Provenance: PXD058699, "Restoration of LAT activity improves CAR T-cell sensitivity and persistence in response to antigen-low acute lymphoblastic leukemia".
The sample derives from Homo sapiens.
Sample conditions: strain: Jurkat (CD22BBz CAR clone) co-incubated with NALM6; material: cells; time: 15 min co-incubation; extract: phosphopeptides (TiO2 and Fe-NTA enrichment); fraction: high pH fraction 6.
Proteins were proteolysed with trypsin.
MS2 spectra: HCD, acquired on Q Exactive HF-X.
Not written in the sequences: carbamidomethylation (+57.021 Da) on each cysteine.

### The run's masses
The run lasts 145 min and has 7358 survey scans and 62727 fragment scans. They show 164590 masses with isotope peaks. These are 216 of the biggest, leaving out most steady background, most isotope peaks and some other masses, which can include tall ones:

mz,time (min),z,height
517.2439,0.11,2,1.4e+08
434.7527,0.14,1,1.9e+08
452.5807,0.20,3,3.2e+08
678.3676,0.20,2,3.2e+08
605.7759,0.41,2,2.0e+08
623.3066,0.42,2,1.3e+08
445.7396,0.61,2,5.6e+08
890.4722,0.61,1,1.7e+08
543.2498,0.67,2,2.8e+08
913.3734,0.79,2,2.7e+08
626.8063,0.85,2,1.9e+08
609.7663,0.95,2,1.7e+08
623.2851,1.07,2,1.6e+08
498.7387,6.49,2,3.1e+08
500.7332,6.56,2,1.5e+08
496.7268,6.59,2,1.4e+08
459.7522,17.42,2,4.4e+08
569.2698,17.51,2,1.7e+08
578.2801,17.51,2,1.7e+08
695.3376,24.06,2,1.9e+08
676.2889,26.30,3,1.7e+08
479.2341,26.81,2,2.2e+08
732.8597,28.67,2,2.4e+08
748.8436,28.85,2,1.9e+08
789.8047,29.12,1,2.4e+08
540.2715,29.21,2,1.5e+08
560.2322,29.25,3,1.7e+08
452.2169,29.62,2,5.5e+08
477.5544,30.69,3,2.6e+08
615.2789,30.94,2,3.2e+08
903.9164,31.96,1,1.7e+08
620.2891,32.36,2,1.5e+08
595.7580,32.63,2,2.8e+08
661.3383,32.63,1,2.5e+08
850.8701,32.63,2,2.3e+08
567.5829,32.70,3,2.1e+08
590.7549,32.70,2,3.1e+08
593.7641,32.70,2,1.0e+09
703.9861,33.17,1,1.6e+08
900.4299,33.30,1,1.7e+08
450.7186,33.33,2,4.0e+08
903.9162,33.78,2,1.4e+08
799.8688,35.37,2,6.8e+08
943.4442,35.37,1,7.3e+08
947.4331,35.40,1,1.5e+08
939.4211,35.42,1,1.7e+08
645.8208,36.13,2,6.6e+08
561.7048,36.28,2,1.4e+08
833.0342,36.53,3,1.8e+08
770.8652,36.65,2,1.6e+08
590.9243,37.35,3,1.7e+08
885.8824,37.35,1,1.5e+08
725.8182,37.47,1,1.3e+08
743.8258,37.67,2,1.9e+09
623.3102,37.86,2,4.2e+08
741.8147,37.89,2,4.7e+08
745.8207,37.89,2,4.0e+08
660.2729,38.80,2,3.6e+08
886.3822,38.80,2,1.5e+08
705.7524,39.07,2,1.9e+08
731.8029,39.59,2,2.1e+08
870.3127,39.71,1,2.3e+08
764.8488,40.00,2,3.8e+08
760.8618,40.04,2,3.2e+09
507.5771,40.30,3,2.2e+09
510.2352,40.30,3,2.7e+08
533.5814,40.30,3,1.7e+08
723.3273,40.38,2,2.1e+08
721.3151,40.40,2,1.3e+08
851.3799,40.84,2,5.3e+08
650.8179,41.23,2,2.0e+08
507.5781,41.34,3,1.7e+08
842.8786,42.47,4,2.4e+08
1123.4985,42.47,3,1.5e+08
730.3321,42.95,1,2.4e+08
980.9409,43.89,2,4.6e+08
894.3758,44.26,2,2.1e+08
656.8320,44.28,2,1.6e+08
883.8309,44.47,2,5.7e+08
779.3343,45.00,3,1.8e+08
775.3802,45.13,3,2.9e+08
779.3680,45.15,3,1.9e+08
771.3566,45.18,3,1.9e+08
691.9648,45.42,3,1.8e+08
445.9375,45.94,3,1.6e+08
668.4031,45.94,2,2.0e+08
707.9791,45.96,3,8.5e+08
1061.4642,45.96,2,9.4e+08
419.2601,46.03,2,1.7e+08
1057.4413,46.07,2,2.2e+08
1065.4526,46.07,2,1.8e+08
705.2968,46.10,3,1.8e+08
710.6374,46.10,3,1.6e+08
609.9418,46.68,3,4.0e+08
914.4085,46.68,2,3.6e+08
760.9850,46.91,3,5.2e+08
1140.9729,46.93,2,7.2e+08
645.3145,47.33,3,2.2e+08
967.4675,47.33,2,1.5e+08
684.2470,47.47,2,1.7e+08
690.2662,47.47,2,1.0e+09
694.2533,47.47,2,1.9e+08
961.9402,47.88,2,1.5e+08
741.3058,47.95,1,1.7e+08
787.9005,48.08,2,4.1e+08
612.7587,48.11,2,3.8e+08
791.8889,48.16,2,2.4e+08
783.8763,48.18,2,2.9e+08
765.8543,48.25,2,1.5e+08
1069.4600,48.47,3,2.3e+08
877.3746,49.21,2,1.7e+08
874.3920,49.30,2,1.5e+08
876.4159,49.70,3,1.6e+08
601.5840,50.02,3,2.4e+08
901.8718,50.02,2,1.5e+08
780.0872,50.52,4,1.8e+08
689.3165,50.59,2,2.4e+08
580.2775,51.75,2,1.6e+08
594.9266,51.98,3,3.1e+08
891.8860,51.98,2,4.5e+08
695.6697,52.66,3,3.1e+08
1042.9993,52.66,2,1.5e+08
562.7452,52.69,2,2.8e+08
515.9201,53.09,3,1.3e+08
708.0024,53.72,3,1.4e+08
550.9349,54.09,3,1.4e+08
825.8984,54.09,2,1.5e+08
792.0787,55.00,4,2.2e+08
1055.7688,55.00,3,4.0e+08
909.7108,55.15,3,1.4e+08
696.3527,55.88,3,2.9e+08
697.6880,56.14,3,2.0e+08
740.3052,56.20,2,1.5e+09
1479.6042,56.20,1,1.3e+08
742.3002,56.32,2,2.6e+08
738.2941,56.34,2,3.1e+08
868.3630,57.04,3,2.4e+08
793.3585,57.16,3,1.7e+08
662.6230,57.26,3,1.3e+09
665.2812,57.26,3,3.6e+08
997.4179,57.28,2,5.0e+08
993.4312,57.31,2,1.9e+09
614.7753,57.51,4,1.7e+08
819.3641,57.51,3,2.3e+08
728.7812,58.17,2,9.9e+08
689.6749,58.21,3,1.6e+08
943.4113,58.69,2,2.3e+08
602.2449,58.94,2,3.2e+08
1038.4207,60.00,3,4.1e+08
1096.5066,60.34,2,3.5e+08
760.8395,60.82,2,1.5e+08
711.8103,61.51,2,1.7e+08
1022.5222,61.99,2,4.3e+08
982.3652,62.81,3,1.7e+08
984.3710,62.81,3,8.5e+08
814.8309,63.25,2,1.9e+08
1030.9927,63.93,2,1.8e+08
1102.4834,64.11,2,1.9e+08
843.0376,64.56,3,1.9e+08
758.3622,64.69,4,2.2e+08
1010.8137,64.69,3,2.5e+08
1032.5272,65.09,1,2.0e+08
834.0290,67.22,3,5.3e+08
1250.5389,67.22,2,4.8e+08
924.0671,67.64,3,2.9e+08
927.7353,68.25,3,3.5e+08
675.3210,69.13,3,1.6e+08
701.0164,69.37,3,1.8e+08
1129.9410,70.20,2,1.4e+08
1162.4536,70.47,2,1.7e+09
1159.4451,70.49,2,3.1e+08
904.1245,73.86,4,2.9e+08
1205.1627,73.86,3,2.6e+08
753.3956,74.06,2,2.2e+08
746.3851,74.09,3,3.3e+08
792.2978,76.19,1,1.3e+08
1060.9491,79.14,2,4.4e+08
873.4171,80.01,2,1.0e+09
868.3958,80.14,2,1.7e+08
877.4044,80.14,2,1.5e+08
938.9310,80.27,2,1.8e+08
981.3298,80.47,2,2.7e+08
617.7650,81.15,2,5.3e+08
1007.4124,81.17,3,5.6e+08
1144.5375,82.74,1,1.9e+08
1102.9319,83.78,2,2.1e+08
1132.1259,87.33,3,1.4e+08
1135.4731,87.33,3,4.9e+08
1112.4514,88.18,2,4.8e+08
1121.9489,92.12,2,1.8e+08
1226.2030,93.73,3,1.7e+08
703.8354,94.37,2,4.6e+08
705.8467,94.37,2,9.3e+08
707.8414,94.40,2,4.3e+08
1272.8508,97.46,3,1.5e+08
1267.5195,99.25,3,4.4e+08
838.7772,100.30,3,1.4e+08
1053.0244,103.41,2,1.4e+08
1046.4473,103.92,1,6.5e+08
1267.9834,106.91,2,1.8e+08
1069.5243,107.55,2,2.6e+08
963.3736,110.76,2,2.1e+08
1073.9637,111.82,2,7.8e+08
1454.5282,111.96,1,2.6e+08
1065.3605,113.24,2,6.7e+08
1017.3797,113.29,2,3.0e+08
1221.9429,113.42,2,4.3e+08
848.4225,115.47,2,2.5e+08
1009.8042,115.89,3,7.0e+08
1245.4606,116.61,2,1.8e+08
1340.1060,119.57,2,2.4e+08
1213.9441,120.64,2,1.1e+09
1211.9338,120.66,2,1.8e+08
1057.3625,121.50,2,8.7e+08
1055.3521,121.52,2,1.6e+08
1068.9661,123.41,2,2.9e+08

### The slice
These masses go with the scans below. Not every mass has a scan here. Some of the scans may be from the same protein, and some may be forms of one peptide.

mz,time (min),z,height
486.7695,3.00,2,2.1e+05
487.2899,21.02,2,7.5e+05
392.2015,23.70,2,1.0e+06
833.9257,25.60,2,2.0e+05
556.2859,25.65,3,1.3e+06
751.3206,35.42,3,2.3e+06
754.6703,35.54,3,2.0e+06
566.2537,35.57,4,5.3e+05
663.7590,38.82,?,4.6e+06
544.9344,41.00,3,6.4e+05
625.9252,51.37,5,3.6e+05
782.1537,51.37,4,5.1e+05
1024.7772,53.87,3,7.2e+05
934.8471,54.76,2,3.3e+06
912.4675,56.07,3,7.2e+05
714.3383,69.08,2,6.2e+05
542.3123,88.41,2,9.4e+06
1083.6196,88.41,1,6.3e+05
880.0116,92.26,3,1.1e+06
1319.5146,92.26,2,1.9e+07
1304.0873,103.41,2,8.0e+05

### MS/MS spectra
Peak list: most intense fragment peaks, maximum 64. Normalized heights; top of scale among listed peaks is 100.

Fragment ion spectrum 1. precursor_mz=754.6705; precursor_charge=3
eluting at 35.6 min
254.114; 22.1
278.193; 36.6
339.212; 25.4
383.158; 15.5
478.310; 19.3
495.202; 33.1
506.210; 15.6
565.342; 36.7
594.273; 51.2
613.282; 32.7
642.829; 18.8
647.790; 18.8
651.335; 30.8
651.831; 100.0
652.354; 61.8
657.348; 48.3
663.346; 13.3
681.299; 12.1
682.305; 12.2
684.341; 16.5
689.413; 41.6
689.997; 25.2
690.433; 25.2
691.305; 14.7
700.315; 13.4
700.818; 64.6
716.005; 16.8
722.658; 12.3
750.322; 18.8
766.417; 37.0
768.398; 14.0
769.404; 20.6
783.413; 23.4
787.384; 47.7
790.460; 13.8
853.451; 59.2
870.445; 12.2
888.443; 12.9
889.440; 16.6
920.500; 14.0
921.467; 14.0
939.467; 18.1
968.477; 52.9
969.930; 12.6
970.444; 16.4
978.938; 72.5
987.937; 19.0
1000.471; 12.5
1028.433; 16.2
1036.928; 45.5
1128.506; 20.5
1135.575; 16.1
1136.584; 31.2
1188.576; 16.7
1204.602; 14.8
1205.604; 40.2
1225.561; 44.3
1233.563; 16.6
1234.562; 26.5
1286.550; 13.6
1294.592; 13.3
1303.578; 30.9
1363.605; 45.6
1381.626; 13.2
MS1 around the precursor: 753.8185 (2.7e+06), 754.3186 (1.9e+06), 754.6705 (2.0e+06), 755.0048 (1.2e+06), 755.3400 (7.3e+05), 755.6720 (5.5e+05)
Peaks accounted for: {"y2": 278.19, "y4": 478.31, "y5": 565.34, "y7": 766.42, "y8": 853.45, "y9": 968.48, "y10": 1128.51, "y11": 1225.56, "y11++": 613.28, "y18++": 1036.93, "b6": 684.34, "b7": 783.41, "b8": 870.45, "y12-H3PO4": 1294.59, "y12-H3PO4++": 647.79, "y13-H3PO4": 1381.63, "y13-H3PO4++": 691.31, "y18-H3PO4++": 987.94, "b9-H3PO4": 939.47, "internal PMEH": 495.20, "internal PMEHV": 594.27}
Possible identities:
#1 GK[Label:2H(4)]PMEHVSS[Phospho]PCDSNSSSLPR[Label:13C(6)] (prob. 98%)

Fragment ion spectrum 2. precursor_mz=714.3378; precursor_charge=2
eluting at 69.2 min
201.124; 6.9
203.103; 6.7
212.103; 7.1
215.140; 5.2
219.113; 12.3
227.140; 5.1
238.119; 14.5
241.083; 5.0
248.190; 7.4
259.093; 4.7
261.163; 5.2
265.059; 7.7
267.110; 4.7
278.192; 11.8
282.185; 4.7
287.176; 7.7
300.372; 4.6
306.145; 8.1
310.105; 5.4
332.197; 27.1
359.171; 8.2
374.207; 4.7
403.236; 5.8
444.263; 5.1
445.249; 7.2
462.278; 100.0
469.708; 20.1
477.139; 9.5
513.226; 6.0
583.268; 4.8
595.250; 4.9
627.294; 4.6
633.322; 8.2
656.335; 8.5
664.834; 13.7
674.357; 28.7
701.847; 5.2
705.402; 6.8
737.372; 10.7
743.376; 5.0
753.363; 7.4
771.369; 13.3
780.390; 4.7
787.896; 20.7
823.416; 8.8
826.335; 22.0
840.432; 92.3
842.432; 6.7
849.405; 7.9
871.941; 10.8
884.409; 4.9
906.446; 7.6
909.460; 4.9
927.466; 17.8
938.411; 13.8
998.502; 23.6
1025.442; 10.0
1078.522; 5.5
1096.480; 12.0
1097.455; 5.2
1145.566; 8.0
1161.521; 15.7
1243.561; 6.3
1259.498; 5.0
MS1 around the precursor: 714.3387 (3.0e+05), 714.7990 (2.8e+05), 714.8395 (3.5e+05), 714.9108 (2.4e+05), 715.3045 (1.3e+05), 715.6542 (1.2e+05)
Peaks accounted for: {"y2": 278.19, "y4": 462.28, "y6": 674.36, "y8": 938.41, "y8++": 469.71, "y9": 1025.44, "y9++": 513.23, "y10": 1096.48, "y11": 1243.56, "b3": 332.20, "b4": 403.24, "y2-NH3": 261.16, "y4-H2O": 444.26, "y4-NH3": 445.25, "y7-H3PO4": 743.38, "y8-H3PO4": 840.43, "y9-H3PO4": 927.47, "y10-H3PO4": 998.50, "y11-H3PO4": 1145.57, "b7-H3PO4": 656.34, "internal FA": 219.11, "internal PS[Phospho]": 265.06, "internal FAS": 306.15, "internal PS[Phospho]PD": 477.14}
Possible identities:
#1 ALFASPS[Phospho]PDPSPR[Label:13C(6)] (prob. 99%)

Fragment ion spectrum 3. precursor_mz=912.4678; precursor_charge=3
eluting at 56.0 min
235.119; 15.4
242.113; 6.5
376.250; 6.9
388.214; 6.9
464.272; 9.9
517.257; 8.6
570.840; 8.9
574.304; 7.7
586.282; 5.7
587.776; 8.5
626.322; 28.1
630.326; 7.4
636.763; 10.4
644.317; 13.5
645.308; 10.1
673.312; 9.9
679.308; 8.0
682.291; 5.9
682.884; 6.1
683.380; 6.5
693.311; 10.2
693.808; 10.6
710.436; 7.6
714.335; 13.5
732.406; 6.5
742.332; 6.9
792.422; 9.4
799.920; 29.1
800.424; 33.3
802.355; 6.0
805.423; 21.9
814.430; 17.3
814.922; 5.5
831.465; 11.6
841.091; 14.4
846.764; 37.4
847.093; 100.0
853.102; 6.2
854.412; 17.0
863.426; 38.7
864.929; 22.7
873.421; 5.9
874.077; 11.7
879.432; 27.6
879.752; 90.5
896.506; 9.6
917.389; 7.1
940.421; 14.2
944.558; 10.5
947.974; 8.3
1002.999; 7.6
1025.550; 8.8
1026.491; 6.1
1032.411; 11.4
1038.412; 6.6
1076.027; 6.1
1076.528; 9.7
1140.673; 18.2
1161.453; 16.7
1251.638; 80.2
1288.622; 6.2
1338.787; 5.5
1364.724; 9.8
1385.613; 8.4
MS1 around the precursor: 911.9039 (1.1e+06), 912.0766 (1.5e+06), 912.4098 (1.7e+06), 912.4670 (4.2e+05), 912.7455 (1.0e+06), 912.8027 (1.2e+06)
Peaks accounted for: {"y7": 732.41, "y8": 831.47, "y9": 944.56, "y11": 1140.67, "y11++": 570.84, "y13": 1338.79, "y8-NH3": 814.43, "y9-NH3++": 464.27, "b3-H2O": 242.11}
Possible identities:
#1 STAQQELDGK[Label:2H(4)]PAS[Phospho]PTPVIVASHTANK[Label:2H(4)] (prob. 30%)
#2 S[Phospho]TAQQELDGK[Label:2H(4)]PASPTPVIVASHTANK[Label:2H(4)] (prob. 20%)
The fragments leave the site open.

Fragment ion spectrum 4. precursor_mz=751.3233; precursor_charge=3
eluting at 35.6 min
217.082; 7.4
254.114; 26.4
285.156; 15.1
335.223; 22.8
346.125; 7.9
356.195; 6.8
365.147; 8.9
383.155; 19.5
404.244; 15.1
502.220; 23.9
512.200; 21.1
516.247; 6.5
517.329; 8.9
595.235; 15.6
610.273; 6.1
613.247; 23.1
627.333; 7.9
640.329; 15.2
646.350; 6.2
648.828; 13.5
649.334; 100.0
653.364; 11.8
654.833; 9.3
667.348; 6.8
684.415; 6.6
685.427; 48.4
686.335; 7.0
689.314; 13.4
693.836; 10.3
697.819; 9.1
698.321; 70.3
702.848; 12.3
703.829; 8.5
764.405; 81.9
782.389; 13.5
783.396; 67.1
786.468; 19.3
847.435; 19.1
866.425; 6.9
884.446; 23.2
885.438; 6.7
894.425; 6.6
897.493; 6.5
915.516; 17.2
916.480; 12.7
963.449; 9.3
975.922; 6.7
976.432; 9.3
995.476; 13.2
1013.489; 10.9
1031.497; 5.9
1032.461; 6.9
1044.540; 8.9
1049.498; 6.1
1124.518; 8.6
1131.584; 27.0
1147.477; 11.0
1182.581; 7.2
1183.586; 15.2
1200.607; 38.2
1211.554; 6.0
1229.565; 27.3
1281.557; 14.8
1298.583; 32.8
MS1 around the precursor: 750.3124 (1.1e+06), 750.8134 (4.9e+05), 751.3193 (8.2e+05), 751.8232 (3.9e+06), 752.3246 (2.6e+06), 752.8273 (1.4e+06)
Peaks accounted for: {"y6": 646.35, "y8": 847.44, "y11++": 610.27, "b8": 866.43}
Possible identities:
#1 GKPMEHVSS[Phospho]PCDSNSSSLPR (prob. 55%)

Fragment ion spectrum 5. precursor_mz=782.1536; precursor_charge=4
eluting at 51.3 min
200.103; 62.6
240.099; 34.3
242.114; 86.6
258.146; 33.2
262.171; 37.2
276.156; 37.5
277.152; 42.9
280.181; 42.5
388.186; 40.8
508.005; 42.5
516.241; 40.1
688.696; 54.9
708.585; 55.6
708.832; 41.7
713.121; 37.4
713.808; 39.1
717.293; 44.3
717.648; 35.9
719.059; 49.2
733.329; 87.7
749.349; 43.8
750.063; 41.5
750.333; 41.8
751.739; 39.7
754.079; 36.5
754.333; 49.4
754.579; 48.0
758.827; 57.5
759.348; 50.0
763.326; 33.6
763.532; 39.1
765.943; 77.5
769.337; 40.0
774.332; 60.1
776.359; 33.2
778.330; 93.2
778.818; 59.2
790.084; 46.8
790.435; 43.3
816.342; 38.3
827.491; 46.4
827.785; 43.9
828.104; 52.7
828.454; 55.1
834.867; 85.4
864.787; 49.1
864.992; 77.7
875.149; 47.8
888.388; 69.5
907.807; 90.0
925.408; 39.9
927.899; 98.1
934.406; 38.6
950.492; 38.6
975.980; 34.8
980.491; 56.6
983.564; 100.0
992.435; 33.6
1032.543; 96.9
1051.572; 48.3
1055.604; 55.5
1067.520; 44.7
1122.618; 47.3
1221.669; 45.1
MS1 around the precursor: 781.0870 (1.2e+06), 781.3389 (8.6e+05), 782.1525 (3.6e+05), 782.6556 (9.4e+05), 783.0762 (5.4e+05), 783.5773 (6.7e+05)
Peaks accounted for: {"y2": 280.18, "y9": 1051.57, "y10": 1122.62, "y11": 1221.67, "y14++": 765.94, "y16++": 864.99, "y19++": 1032.54, "y19+++": 688.70, "y21+++": 751.74, "y22+++": 790.08, "y23+++": 827.79, "b4": 388.19, "b5": 516.24, "y2-H2O": 262.17, "y19-H3PO4++": 983.56, "b3-H2O": 242.11, "internal VAS": 258.15}
Possible identities:
#1 STAQQELDGK[Label:2H(4)]PAS[Phospho]PTPVIVASHTANK[Label:2H(4)]EEK[Label:2H(4)] (prob. 90%)

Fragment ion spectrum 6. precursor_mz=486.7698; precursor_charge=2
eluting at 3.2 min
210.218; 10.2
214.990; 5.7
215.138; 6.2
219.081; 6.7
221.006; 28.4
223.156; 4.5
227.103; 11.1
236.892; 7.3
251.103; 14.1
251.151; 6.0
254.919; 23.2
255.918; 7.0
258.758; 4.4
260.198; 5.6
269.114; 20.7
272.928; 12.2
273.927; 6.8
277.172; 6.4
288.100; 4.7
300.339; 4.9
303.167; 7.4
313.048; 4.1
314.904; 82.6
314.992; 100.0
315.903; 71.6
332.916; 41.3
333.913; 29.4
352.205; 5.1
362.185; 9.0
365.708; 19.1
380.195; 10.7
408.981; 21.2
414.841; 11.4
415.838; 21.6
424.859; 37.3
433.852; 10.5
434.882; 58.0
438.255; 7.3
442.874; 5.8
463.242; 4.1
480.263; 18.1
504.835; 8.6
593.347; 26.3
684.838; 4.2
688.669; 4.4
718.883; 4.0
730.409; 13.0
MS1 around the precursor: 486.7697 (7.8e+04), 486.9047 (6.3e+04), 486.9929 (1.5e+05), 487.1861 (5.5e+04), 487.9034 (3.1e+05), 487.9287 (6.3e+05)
Peaks accounted for: {"y3": 352.21, "y4": 480.26, "y5": 593.35, "y6": 730.41, "y6++": 365.71, "b3": 380.20, "y2-H2O": 277.17, "y4-NH3": 463.24, "b3-H2O": 362.19, "a2": 215.14}
Possible identities:
#1 ELHIQGNR[Label:13C(6)] (prob. 75%)

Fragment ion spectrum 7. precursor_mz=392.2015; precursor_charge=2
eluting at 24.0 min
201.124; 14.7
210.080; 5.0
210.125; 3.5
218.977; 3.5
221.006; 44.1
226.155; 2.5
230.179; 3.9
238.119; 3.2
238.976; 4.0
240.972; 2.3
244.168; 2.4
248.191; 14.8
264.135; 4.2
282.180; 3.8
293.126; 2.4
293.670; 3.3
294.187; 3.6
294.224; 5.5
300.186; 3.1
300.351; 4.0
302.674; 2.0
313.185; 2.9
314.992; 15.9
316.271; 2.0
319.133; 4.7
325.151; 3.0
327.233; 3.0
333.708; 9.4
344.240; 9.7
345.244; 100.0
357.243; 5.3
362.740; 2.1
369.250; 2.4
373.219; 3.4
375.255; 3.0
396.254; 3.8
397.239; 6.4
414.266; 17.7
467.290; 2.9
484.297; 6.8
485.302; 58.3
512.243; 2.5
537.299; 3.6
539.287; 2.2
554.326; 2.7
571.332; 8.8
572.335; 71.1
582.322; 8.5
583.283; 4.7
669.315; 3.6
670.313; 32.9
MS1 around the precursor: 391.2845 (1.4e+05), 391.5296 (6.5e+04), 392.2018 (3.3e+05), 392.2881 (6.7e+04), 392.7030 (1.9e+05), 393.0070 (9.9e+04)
Peaks accounted for: {"y2": 248.19, "y3": 345.24, "y4": 512.24, "y5": 583.28, "y6": 670.31, "b2": 201.12, "y2-H2O": 230.18, "y3-H2O": 327.23, "y4-H3PO4": 414.27, "y5-H3PO4": 485.30, "y6-H3PO4": 572.34, "a3": 244.17}
Possible identities:
#1 LSAS[Phospho]PPK[Label:2H(4)] (prob. 99%)

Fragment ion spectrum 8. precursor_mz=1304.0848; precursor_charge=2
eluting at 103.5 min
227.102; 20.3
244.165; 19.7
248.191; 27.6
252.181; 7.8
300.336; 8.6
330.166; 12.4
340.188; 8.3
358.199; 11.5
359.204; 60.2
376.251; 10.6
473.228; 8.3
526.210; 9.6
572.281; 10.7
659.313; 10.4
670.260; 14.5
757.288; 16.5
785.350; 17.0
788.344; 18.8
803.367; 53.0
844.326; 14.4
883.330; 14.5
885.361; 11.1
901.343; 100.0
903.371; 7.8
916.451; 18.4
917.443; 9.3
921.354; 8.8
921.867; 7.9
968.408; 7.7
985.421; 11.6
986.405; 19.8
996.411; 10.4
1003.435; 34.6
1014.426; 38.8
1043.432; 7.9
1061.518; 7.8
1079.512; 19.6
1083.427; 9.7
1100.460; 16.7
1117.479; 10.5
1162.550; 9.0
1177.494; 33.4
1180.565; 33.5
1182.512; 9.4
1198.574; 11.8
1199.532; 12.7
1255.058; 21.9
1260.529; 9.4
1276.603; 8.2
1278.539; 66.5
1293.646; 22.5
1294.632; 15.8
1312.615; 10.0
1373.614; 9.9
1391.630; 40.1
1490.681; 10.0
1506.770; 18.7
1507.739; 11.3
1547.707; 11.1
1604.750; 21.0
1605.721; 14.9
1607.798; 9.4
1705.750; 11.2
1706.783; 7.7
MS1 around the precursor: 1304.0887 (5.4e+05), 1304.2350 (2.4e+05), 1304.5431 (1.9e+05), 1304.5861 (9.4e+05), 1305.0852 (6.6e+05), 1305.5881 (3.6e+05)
Peaks accounted for: {"y3": 359.20, "y4": 526.21, "y6": 670.26, "y7": 757.29, "y8": 844.33, "y9": 901.34, "y10": 1014.43, "y11": 1177.49, "y12": 1278.54, "y13": 1391.63, "y14": 1490.68, "y15": 1547.71, "y16": 1604.75, "b3": 358.20, "b4": 473.23, "b7": 788.34, "b9": 1003.44, "b11": 1117.48, "y6-H3PO4": 572.28, "y7-H3PO4": 659.31, "y9-H3PO4": 803.37, "y9-H2O": 883.33, "y10-H3PO4": 916.45, "y10-H2O": 996.41, "y11-H3PO4": 1079.51, "y12-H3PO4": 1180.57, "y12-H2O": 1260.53, "y13-H3PO4": 1293.65, "y13-H2O": 1373.61, "y16-H3PO4": 1506.77, "y17-H3PO4": 1607.80, "b2-H2O": 227.10, "b3-H2O": 340.19, "b8-NH3": 885.36, "b9-H2O": 985.42, "b9-NH3": 986.41, "b10-NH3": 1043.43, "b11-NH3": 1100.46, "b12-NH3": 1199.53, "b13-NH3": 1312.62, "internal TLD": 330.17}
Possible identities:
#1 [Acetyl]-TTLDSNNNTGGVITYIGSSGSS[Phospho]PSR (prob. 95%)

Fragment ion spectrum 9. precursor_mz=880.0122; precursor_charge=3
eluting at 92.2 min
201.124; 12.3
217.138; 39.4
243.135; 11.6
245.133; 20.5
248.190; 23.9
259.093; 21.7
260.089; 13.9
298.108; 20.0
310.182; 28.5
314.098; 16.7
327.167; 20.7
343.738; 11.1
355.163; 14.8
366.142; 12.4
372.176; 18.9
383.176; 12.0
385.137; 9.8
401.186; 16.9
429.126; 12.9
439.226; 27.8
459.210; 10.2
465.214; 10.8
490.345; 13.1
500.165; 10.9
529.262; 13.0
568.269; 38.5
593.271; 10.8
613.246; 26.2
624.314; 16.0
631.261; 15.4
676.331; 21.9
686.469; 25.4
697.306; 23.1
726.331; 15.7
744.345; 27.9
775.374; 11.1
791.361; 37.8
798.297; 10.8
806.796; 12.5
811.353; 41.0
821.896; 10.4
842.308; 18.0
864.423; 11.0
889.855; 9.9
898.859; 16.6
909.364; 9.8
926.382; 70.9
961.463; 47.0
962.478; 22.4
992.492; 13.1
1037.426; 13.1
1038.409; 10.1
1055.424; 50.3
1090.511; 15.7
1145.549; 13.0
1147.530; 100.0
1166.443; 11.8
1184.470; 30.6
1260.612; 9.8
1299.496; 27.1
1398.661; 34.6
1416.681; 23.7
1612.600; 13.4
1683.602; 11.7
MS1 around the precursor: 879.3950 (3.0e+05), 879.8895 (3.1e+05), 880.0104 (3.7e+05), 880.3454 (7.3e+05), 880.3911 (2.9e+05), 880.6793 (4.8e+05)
Peaks accounted for: {"y2": 310.18, "y3": 439.23, "y4": 568.27, "y5": 697.31, "y6": 811.35, "y7": 926.38, "y8": 1055.42, "y9": 1184.47, "y10": 1299.50, "b3": 260.09, "b6": 631.26, "b7": 744.35, "y7-NH3": 909.36, "y13-H3PO4": 1612.60, "y13-H3PO4++": 806.80, "y14-H3PO4++": 842.31, "y15-H3PO4++": 898.86, "b4-H2O": 355.16, "b6-H2O": 613.25, "b7-H2O": 726.33, "internal SI": 201.12, "internal IE": 243.14, "internal EE": 259.09, "internal IEE": 372.18, "internal SIEE": 459.21}
Possible identities:
#1 GDSIEEILADS[Phospho]EDEEDNEEEER[Label:13C(6)] (prob. 99%)

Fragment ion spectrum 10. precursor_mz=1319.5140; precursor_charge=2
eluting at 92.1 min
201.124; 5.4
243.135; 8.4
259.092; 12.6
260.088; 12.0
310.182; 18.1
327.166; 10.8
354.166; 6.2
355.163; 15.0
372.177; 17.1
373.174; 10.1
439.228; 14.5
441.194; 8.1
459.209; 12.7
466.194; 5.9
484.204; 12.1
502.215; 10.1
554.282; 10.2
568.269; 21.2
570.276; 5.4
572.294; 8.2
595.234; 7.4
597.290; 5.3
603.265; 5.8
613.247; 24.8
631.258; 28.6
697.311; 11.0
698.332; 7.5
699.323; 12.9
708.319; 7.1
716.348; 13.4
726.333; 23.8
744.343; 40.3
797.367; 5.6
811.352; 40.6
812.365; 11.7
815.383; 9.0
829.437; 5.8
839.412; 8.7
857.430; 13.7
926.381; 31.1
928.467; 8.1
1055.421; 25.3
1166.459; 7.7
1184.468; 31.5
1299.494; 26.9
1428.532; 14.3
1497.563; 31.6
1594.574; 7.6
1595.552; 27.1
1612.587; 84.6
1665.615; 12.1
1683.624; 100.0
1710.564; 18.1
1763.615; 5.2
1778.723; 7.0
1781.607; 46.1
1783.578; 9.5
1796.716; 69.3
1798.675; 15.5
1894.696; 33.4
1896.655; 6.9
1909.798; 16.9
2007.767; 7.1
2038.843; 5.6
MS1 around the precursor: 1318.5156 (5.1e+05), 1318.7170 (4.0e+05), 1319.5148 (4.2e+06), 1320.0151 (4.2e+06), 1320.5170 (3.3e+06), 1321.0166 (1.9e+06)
Same neutral mass as scan 9, in a different charge state and at about the same time. The peaks in common include scan 9's y3, y4, y5, y6, y7, y8, y9 and y10.
Peaks accounted for: {"y2": 310.18, "y3": 439.23, "y4": 568.27, "y5": 697.31, "y6": 811.35, "y7": 926.38, "y8": 1055.42, "y9": 1184.47, "y10": 1299.49, "y11": 1428.53, "y12": 1595.55, "y13": 1710.56, "y14": 1781.61, "y15": 1894.70, "y16": 2007.77, "b3": 260.09, "b4": 373.17, "b5": 502.22, "b6": 631.26, "b7": 744.34, "b8": 857.43, "b9": 928.47, "y9-H2O": 1166.46, "y12-H3PO4": 1497.56, "y13-H3PO4": 1612.59, "y14-H3PO4": 1683.62, "y15-H3PO4": 1796.72, "y16-H3PO4": 1909.80, "y17-H3PO4": 2038.84, "b4-H2O": 355.16, "b5-H2O": 484.20, "b6-H2O": 613.25, "b7-H2O": 726.33, "b8-H2O": 839.41, "a6": 603.27, "a7": 716.35, "a8": 829.44, "internal SI": 201.12, "internal IE": 243.14, "internal EE": 259.09, "internal IEE-H2O": 354.17, "internal IEE": 372.18, "internal SIEE": 459.21}
Possible identities:
#1 GDSIEEILADS[Phospho]EDEEDNEEEER[Label:13C(6)] (prob. 99%)

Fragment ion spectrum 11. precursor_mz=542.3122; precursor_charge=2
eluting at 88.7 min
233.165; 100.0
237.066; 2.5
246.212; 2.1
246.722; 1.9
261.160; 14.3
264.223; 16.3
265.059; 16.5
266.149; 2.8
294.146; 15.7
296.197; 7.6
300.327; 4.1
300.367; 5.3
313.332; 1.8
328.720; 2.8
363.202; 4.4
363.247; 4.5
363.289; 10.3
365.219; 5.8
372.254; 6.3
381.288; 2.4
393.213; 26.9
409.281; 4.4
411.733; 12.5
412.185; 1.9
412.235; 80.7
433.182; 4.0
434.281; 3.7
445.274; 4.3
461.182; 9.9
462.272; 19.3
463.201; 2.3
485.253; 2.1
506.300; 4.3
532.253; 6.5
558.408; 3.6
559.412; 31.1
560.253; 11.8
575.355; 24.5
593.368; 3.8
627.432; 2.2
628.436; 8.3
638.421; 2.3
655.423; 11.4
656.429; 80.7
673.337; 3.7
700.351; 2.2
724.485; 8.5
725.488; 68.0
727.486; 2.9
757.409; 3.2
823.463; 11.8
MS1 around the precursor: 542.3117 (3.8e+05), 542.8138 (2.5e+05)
Peaks accounted for: {"y2": 264.22, "y3": 363.29, "y5": 559.41, "y7": 823.46, "y7++": 412.24, "b2": 261.16, "y2-H2O": 246.21, "y6-H3PO4": 628.44, "y7-H3PO4": 725.49, "y7-H3PO4++": 363.25, "a2": 233.17, "internal PS[Phospho]-CO": 237.07, "internal PS[Phospho]": 265.06, "internal PVV": 296.20, "internal PVVI": 409.28, "internal PS[Phospho]PV": 461.18, "internal PS[Phospho]PVV": 560.25, "internal PS[Phospho]PVVI": 673.34}
Possible identities:
#1 FLPS[Phospho]PVVIK[Label:2H(4)] (prob. 99%)

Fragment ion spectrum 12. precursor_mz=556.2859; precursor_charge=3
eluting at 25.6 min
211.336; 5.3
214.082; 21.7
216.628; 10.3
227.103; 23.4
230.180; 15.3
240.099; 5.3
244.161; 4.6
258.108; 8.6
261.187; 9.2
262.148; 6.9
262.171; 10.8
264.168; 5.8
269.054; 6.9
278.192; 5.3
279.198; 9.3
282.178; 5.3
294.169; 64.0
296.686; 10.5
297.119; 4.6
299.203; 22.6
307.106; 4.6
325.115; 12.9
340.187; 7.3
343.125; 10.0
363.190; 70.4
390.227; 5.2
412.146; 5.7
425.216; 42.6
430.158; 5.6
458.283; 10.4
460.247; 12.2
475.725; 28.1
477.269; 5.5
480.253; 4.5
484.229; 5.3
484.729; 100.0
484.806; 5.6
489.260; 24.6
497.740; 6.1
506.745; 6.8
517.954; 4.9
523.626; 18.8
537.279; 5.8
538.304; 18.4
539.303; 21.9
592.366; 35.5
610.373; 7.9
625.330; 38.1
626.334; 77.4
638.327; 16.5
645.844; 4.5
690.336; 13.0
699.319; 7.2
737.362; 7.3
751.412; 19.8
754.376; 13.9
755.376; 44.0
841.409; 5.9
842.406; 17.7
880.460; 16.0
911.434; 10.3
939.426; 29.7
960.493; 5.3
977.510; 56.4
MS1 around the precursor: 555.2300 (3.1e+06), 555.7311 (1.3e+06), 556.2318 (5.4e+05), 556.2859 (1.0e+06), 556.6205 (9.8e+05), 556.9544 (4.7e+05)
Peaks accounted for: {"y2": 279.20, "y4": 537.28, "y5": 638.33, "y6": 751.41, "y7": 880.46, "y8": 977.51, "y8++": 489.26, "b2": 294.17, "b5": 690.34, "y2-H2O": 261.19, "y2-NH3": 262.17, "y3-H2O": 390.23, "y8-NH3": 960.49, "y8-H2O++": 480.25, "b3-H3PO4": 363.19, "b4-H3PO4": 460.25, "b5-H3PO4": 592.37, "b5-H3PO4++": 296.69, "b8-NH3++": 506.75, "b11-H3PO4++": 645.84, "precursor-H3PO4+++": 523.63, "internal PEL": 340.19, "internal PELTEE": 699.32}
Possible identities:
#1 R[Label:13C(6)]MS[Phospho]PK[Label:2H(4)]PELTEEQK[Label:2H(4)] (prob. 99%)

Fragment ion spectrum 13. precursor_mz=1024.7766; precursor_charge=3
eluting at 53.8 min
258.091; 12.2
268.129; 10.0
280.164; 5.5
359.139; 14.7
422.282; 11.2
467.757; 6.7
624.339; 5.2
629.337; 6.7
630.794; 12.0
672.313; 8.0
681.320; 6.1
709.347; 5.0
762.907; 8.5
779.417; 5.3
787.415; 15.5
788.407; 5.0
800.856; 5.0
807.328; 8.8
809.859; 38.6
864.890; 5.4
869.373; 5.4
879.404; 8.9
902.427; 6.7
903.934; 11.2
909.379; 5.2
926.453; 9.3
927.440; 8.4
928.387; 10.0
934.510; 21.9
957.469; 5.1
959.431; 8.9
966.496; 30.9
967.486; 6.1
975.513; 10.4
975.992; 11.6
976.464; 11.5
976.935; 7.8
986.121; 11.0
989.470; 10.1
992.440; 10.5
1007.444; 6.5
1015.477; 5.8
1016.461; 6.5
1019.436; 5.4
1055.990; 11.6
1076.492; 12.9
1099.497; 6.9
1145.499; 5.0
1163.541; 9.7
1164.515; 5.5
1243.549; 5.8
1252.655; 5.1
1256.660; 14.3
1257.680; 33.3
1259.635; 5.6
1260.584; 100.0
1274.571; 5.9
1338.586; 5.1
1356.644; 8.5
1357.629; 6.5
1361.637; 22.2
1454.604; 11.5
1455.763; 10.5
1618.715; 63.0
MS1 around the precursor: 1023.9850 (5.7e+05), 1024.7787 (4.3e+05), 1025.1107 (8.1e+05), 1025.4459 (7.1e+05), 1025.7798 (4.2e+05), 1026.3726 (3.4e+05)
Peaks accounted for: {"y3": 422.28, "y5": 624.34, "y6": 787.42, "y7": 902.43, "y8": 989.47, "y9": 1076.49, "y10": 1163.54, "y11": 1260.58, "y11++": 630.79, "y12": 1361.64, "y12++": 681.32, "y14": 1618.72, "y14++": 809.86, "b2": 280.16, "b7": 807.33, "b13": 1454.60, "y10-H2O": 1145.50, "y11-NH3": 1243.55, "y12-H2O++": 672.31, "y14-H2O++": 800.86, "y15-H2O++": 864.89, "b7-H3PO4": 709.35, "b13-H3PO4": 1356.64, "internal PC": 258.09, "internal PCT": 359.14}
Possible identities:
#1 M[Oxidation]K[Label:2H(4)]S[Phospho]SSSVTTSETQPCTPSSSDYSDLQR[Label:13C(6)] (prob. 30%)
#2 M[Oxidation]K[Label:2H(4)]SS[Phospho]SSVTTSETQPCTPSSSDYSDLQR[Label:13C(6)] (prob. 25%)
#3 M[Oxidation]K[Label:2H(4)]SSS[Phospho]SVTTSETQPCTPSSSDYSDLQR[Label:13C(6)] (prob. 20%)
#4 M[Oxidation]K[Label:2H(4)]SSSS[Phospho]VTTSETQPCTPSSSDYSDLQR[Label:13C(6)] (prob. 10%)
The fragments leave the site open.

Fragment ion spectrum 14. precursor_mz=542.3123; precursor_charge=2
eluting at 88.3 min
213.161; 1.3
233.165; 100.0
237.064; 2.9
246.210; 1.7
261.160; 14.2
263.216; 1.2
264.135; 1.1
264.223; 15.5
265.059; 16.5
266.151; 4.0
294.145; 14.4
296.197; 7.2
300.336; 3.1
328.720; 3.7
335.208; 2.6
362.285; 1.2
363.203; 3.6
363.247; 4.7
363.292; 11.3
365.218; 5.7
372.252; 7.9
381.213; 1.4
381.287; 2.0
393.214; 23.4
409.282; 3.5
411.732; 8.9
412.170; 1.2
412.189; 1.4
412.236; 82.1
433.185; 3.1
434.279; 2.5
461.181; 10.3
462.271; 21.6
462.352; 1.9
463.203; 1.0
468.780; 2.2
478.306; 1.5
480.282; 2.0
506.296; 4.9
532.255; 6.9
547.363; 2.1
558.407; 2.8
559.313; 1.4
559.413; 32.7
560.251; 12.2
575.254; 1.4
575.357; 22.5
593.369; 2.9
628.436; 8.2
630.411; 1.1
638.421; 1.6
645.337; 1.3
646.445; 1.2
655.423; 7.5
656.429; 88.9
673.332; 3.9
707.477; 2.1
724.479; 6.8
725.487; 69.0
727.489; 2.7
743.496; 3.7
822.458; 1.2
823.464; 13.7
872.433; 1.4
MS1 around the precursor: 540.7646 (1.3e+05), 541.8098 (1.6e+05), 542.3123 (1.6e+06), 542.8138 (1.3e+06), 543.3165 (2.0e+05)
Same precursor as scan 11 and at about the same time. The peaks in common include scan 11's b2, y2, y3, y5, y7 and y7++.
Peaks accounted for: {"y2": 264.22, "y3": 363.29, "y5": 559.41, "y7": 823.46, "y7++": 412.24, "y8++": 468.78, "b2": 261.16, "y2-H2O": 246.21, "y6-H3PO4": 628.44, "y7-H3PO4": 725.49, "y7-H3PO4++": 363.25, "a2": 233.17, "internal VI": 213.16, "internal PS[Phospho]-CO": 237.06, "internal PS[Phospho]": 265.06, "internal PVV": 296.20, "internal PVVI": 409.28, "internal PS[Phospho]PV": 461.18, "internal PS[Phospho]PVV": 560.25, "internal PS[Phospho]PVVI": 673.33}
Possible identities:
#1 FLPS[Phospho]PVVIK[Label:2H(4)] (prob. 99%)

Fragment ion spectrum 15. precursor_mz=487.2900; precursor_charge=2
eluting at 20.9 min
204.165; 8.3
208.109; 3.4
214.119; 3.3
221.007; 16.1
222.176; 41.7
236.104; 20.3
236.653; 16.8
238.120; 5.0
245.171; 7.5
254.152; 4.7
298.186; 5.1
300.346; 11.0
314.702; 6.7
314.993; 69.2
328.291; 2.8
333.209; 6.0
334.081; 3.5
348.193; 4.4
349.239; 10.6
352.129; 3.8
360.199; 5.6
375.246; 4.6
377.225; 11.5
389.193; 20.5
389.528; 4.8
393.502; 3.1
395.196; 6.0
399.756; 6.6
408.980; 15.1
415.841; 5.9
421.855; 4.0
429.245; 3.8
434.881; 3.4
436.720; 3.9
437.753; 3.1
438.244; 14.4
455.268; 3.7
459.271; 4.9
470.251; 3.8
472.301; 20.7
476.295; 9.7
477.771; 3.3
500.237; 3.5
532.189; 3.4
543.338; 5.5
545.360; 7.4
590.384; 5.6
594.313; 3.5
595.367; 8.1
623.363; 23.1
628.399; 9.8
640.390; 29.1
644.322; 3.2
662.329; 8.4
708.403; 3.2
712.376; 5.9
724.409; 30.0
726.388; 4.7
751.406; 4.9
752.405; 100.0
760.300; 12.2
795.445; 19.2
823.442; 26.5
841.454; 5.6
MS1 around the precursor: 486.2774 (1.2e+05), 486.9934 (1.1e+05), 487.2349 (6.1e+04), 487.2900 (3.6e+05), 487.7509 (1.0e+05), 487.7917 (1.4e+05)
Peaks accounted for: {"y2": 222.18, "y6": 712.38, "y7++": 437.75, "b3": 377.23, "b4": 476.30, "b5": 623.36, "b6": 752.41, "b7": 823.44, "y2-H2O": 204.17, "y3-H2O": 333.21, "y7-NH3++": 429.25, "b2-NH3": 245.17, "b3-NH3": 360.20, "b4-NH3": 459.27, "a5": 595.37, "a6": 724.41, "a7": 795.45}
Possible identities:
#1 VR[Label:13C(6)]DVFEAK[Label:2H(4)] (prob. 99%)

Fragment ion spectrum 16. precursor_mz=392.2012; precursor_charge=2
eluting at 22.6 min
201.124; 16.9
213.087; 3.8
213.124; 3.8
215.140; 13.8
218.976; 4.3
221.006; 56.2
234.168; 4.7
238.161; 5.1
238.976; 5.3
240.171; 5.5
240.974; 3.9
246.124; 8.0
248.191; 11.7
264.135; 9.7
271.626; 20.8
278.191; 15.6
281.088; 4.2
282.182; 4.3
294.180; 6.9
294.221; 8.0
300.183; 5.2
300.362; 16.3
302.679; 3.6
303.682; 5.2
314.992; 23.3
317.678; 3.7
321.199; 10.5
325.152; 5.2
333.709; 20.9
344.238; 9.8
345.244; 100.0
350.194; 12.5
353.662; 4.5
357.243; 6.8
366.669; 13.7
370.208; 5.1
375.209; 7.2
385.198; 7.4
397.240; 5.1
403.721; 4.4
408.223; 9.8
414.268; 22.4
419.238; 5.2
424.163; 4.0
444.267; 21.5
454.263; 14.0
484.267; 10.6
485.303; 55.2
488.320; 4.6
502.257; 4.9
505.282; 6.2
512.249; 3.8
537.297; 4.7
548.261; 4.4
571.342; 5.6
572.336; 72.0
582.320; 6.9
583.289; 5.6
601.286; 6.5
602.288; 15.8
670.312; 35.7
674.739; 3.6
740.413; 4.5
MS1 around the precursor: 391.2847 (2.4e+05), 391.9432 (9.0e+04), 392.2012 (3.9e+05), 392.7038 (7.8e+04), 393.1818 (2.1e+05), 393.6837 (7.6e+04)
The same precursor as scan 7. Recurring here: scan 7's b2, y2, y3 and y6.
Peaks accounted for: {"y2": 248.19, "y3": 345.24, "y6": 670.31, "b2": 201.12, "y4-H3PO4": 414.27, "y5-H3PO4": 485.30, "y6-H3PO4": 572.34}
Possible identities:
#1 LSAS[Phospho]PPK[Label:2H(4)] (prob. 99%)

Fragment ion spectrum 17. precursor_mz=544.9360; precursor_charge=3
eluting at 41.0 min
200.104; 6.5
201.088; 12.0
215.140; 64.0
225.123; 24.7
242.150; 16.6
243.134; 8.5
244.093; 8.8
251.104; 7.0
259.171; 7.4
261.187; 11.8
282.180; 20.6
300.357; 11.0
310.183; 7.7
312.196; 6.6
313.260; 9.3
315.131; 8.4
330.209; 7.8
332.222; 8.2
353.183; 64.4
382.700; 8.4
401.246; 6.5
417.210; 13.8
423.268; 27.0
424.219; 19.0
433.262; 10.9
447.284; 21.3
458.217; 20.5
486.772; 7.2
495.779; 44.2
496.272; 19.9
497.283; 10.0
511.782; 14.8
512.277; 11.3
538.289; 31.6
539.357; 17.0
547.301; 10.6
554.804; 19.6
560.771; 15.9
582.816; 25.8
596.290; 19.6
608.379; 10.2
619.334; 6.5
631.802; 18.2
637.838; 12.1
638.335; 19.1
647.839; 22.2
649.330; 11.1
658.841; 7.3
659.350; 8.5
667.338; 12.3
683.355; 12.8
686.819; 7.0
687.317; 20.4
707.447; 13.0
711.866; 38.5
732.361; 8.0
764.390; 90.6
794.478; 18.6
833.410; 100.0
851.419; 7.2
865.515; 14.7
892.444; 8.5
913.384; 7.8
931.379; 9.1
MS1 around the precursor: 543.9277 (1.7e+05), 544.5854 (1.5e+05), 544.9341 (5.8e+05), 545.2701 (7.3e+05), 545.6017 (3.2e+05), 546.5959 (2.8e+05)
Peaks accounted for: {"y2": 310.18, "y3": 423.27, "y4": 538.29, "y5": 667.34, "y6": 764.39, "y6++": 382.70, "y7": 931.38, "y9++": 560.77, "y10++": 596.29, "y11++": 631.80, "b2": 243.13, "y5-H2O": 649.33, "y7-H3PO4": 833.41, "y7-H2O": 913.38, "y7-H3PO4++": 417.21, "y9-H3PO4++": 511.78, "y10-H3PO4++": 547.30, "y11-H3PO4++": 582.82, "y12-H2O++": 686.82, "y12-NH3++": 687.32, "b2-H2O": 225.12, "b3-H2O": 353.18, "b4-H2O": 424.22, "a2": 215.14, "precursor-H3PO4+++": 512.28, "internal QA": 200.10, "internal LQ": 242.15, "internal AGK[Label:2H(4)]": 261.19, "internal AAGK[Label:2H(4)]": 332.22}
Possible identities:
#1 ELQAAGK[Label:2H(4)]S[Phospho]PEDLER[Label:13C(6)] (prob. 99%)

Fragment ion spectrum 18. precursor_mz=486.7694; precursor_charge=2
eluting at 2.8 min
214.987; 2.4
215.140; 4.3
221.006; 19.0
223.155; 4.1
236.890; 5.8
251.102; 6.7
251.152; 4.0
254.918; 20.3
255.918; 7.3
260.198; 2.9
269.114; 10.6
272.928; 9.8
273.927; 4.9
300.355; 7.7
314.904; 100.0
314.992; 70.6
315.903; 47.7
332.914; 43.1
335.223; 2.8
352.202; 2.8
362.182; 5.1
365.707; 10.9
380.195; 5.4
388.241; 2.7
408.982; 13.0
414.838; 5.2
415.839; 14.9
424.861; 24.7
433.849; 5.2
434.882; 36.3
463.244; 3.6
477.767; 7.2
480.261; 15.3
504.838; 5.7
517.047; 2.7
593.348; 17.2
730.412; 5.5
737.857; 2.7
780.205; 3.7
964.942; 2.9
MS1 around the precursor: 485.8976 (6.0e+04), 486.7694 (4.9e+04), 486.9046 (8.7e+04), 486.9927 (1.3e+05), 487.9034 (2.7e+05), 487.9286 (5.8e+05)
Peaks accounted for: {"y3": 352.20, "y4": 480.26, "y5": 593.35, "y6": 730.41, "y6++": 365.71, "b3": 380.20, "y4-NH3": 463.24, "b3-H2O": 362.18, "a2": 215.14, "precursor-H2O++": 477.77}
Possible identities:
#1 ELHIQGNR[Label:13C(6)] (prob. 65%)

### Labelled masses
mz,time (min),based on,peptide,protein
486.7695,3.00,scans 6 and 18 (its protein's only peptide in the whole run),ELHIQGNR[Label:13C(6)] (uncertain),"RSU1, if the peptide is right (rests on one peptide)"
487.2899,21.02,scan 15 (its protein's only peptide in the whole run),VR[Label:13C(6)]DVFEAK[Label:2H(4)],IMPDH2 (rests on one peptide)
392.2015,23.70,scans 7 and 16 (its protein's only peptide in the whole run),LSAS[Phospho]PPK[Label:2H(4)],USP33 (rests on one peptide)
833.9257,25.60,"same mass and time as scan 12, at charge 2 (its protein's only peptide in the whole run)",R[Label:13C(6)]MS[Phospho]PK[Label:2H(4)]PELTEEQK[Label:2H(4)],CETN2 (rests on one peptide)
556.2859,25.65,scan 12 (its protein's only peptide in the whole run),R[Label:13C(6)]MS[Phospho]PK[Label:2H(4)]PELTEEQK[Label:2H(4)],CETN2 (rests on one peptide)
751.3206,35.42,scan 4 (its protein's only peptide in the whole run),GKPMEHVSS[Phospho]PCDSNSSSLPR (uncertain),"PWWP3A, if the peptide is right (rests on one peptide)"
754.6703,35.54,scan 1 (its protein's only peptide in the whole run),GK[Label:2H(4)]PMEHVSS[Phospho]PCDSNSSSLPR[Label:13C(6)],PWWP3A (rests on one peptide)
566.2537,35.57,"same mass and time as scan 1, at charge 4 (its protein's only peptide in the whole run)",GK[Label:2H(4)]PMEHVSS[Phospho]PCDSNSSSLPR[Label:13C(6)],PWWP3A (rests on one peptide)
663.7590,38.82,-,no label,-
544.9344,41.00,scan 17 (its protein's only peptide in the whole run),ELQAAGK[Label:2H(4)]S[Phospho]PEDLER[Label:13C(6)],GPI (rests on one peptide)
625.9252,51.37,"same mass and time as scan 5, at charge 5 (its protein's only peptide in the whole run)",STAQQELDGK[Label:2H(4)]PAS[Phospho]PTPVIVASHTANK[Label:2H(4)]EEK[Label:2H(4)],COPB2 (rests on one peptide)
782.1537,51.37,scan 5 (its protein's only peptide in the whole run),STAQQELDGK[Label:2H(4)]PAS[Phospho]PTPVIVASHTANK[Label:2H(4)]EEK[Label:2H(4)],COPB2 (rests on one peptide)
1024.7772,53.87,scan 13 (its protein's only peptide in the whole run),M[Oxidation]K[Label:2H(4)]S[Phospho]SSSVTTSETQPCTPSSSDYSDLQR[Label:13C(6)] (site uncertain),VASP (rests on one peptide)
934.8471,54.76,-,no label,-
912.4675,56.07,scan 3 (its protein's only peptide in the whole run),STAQQELDGK[Label:2H(4)]PAS[Phospho]PTPVIVASHTANK[Label:2H(4)] (only a guess),"COPB2, if the peptide is right (rests on one peptide)"
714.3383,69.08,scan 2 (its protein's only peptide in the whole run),ALFASPS[Phospho]PDPSPR[Label:13C(6)],CERT1 (rests on one peptide)
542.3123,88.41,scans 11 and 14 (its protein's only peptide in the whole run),FLPS[Phospho]PVVIK[Label:2H(4)],CUL3 (rests on one peptide)
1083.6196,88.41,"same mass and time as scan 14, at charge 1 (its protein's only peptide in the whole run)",FLPS[Phospho]PVVIK[Label:2H(4)],CUL3 (rests on one peptide)
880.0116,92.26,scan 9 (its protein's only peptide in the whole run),GDSIEEILADS[Phospho]EDEEDNEEEER[Label:13C(6)],RRP12 (rests on one peptide)
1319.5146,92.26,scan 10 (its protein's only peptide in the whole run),GDSIEEILADS[Phospho]EDEEDNEEEER[Label:13C(6)],RRP12 (rests on one peptide)
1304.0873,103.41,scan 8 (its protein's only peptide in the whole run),[Acetyl]-TTLDSNNNTGGVITYIGSSGSS[Phospho]PSR,NR1D1 (rests on one peptide)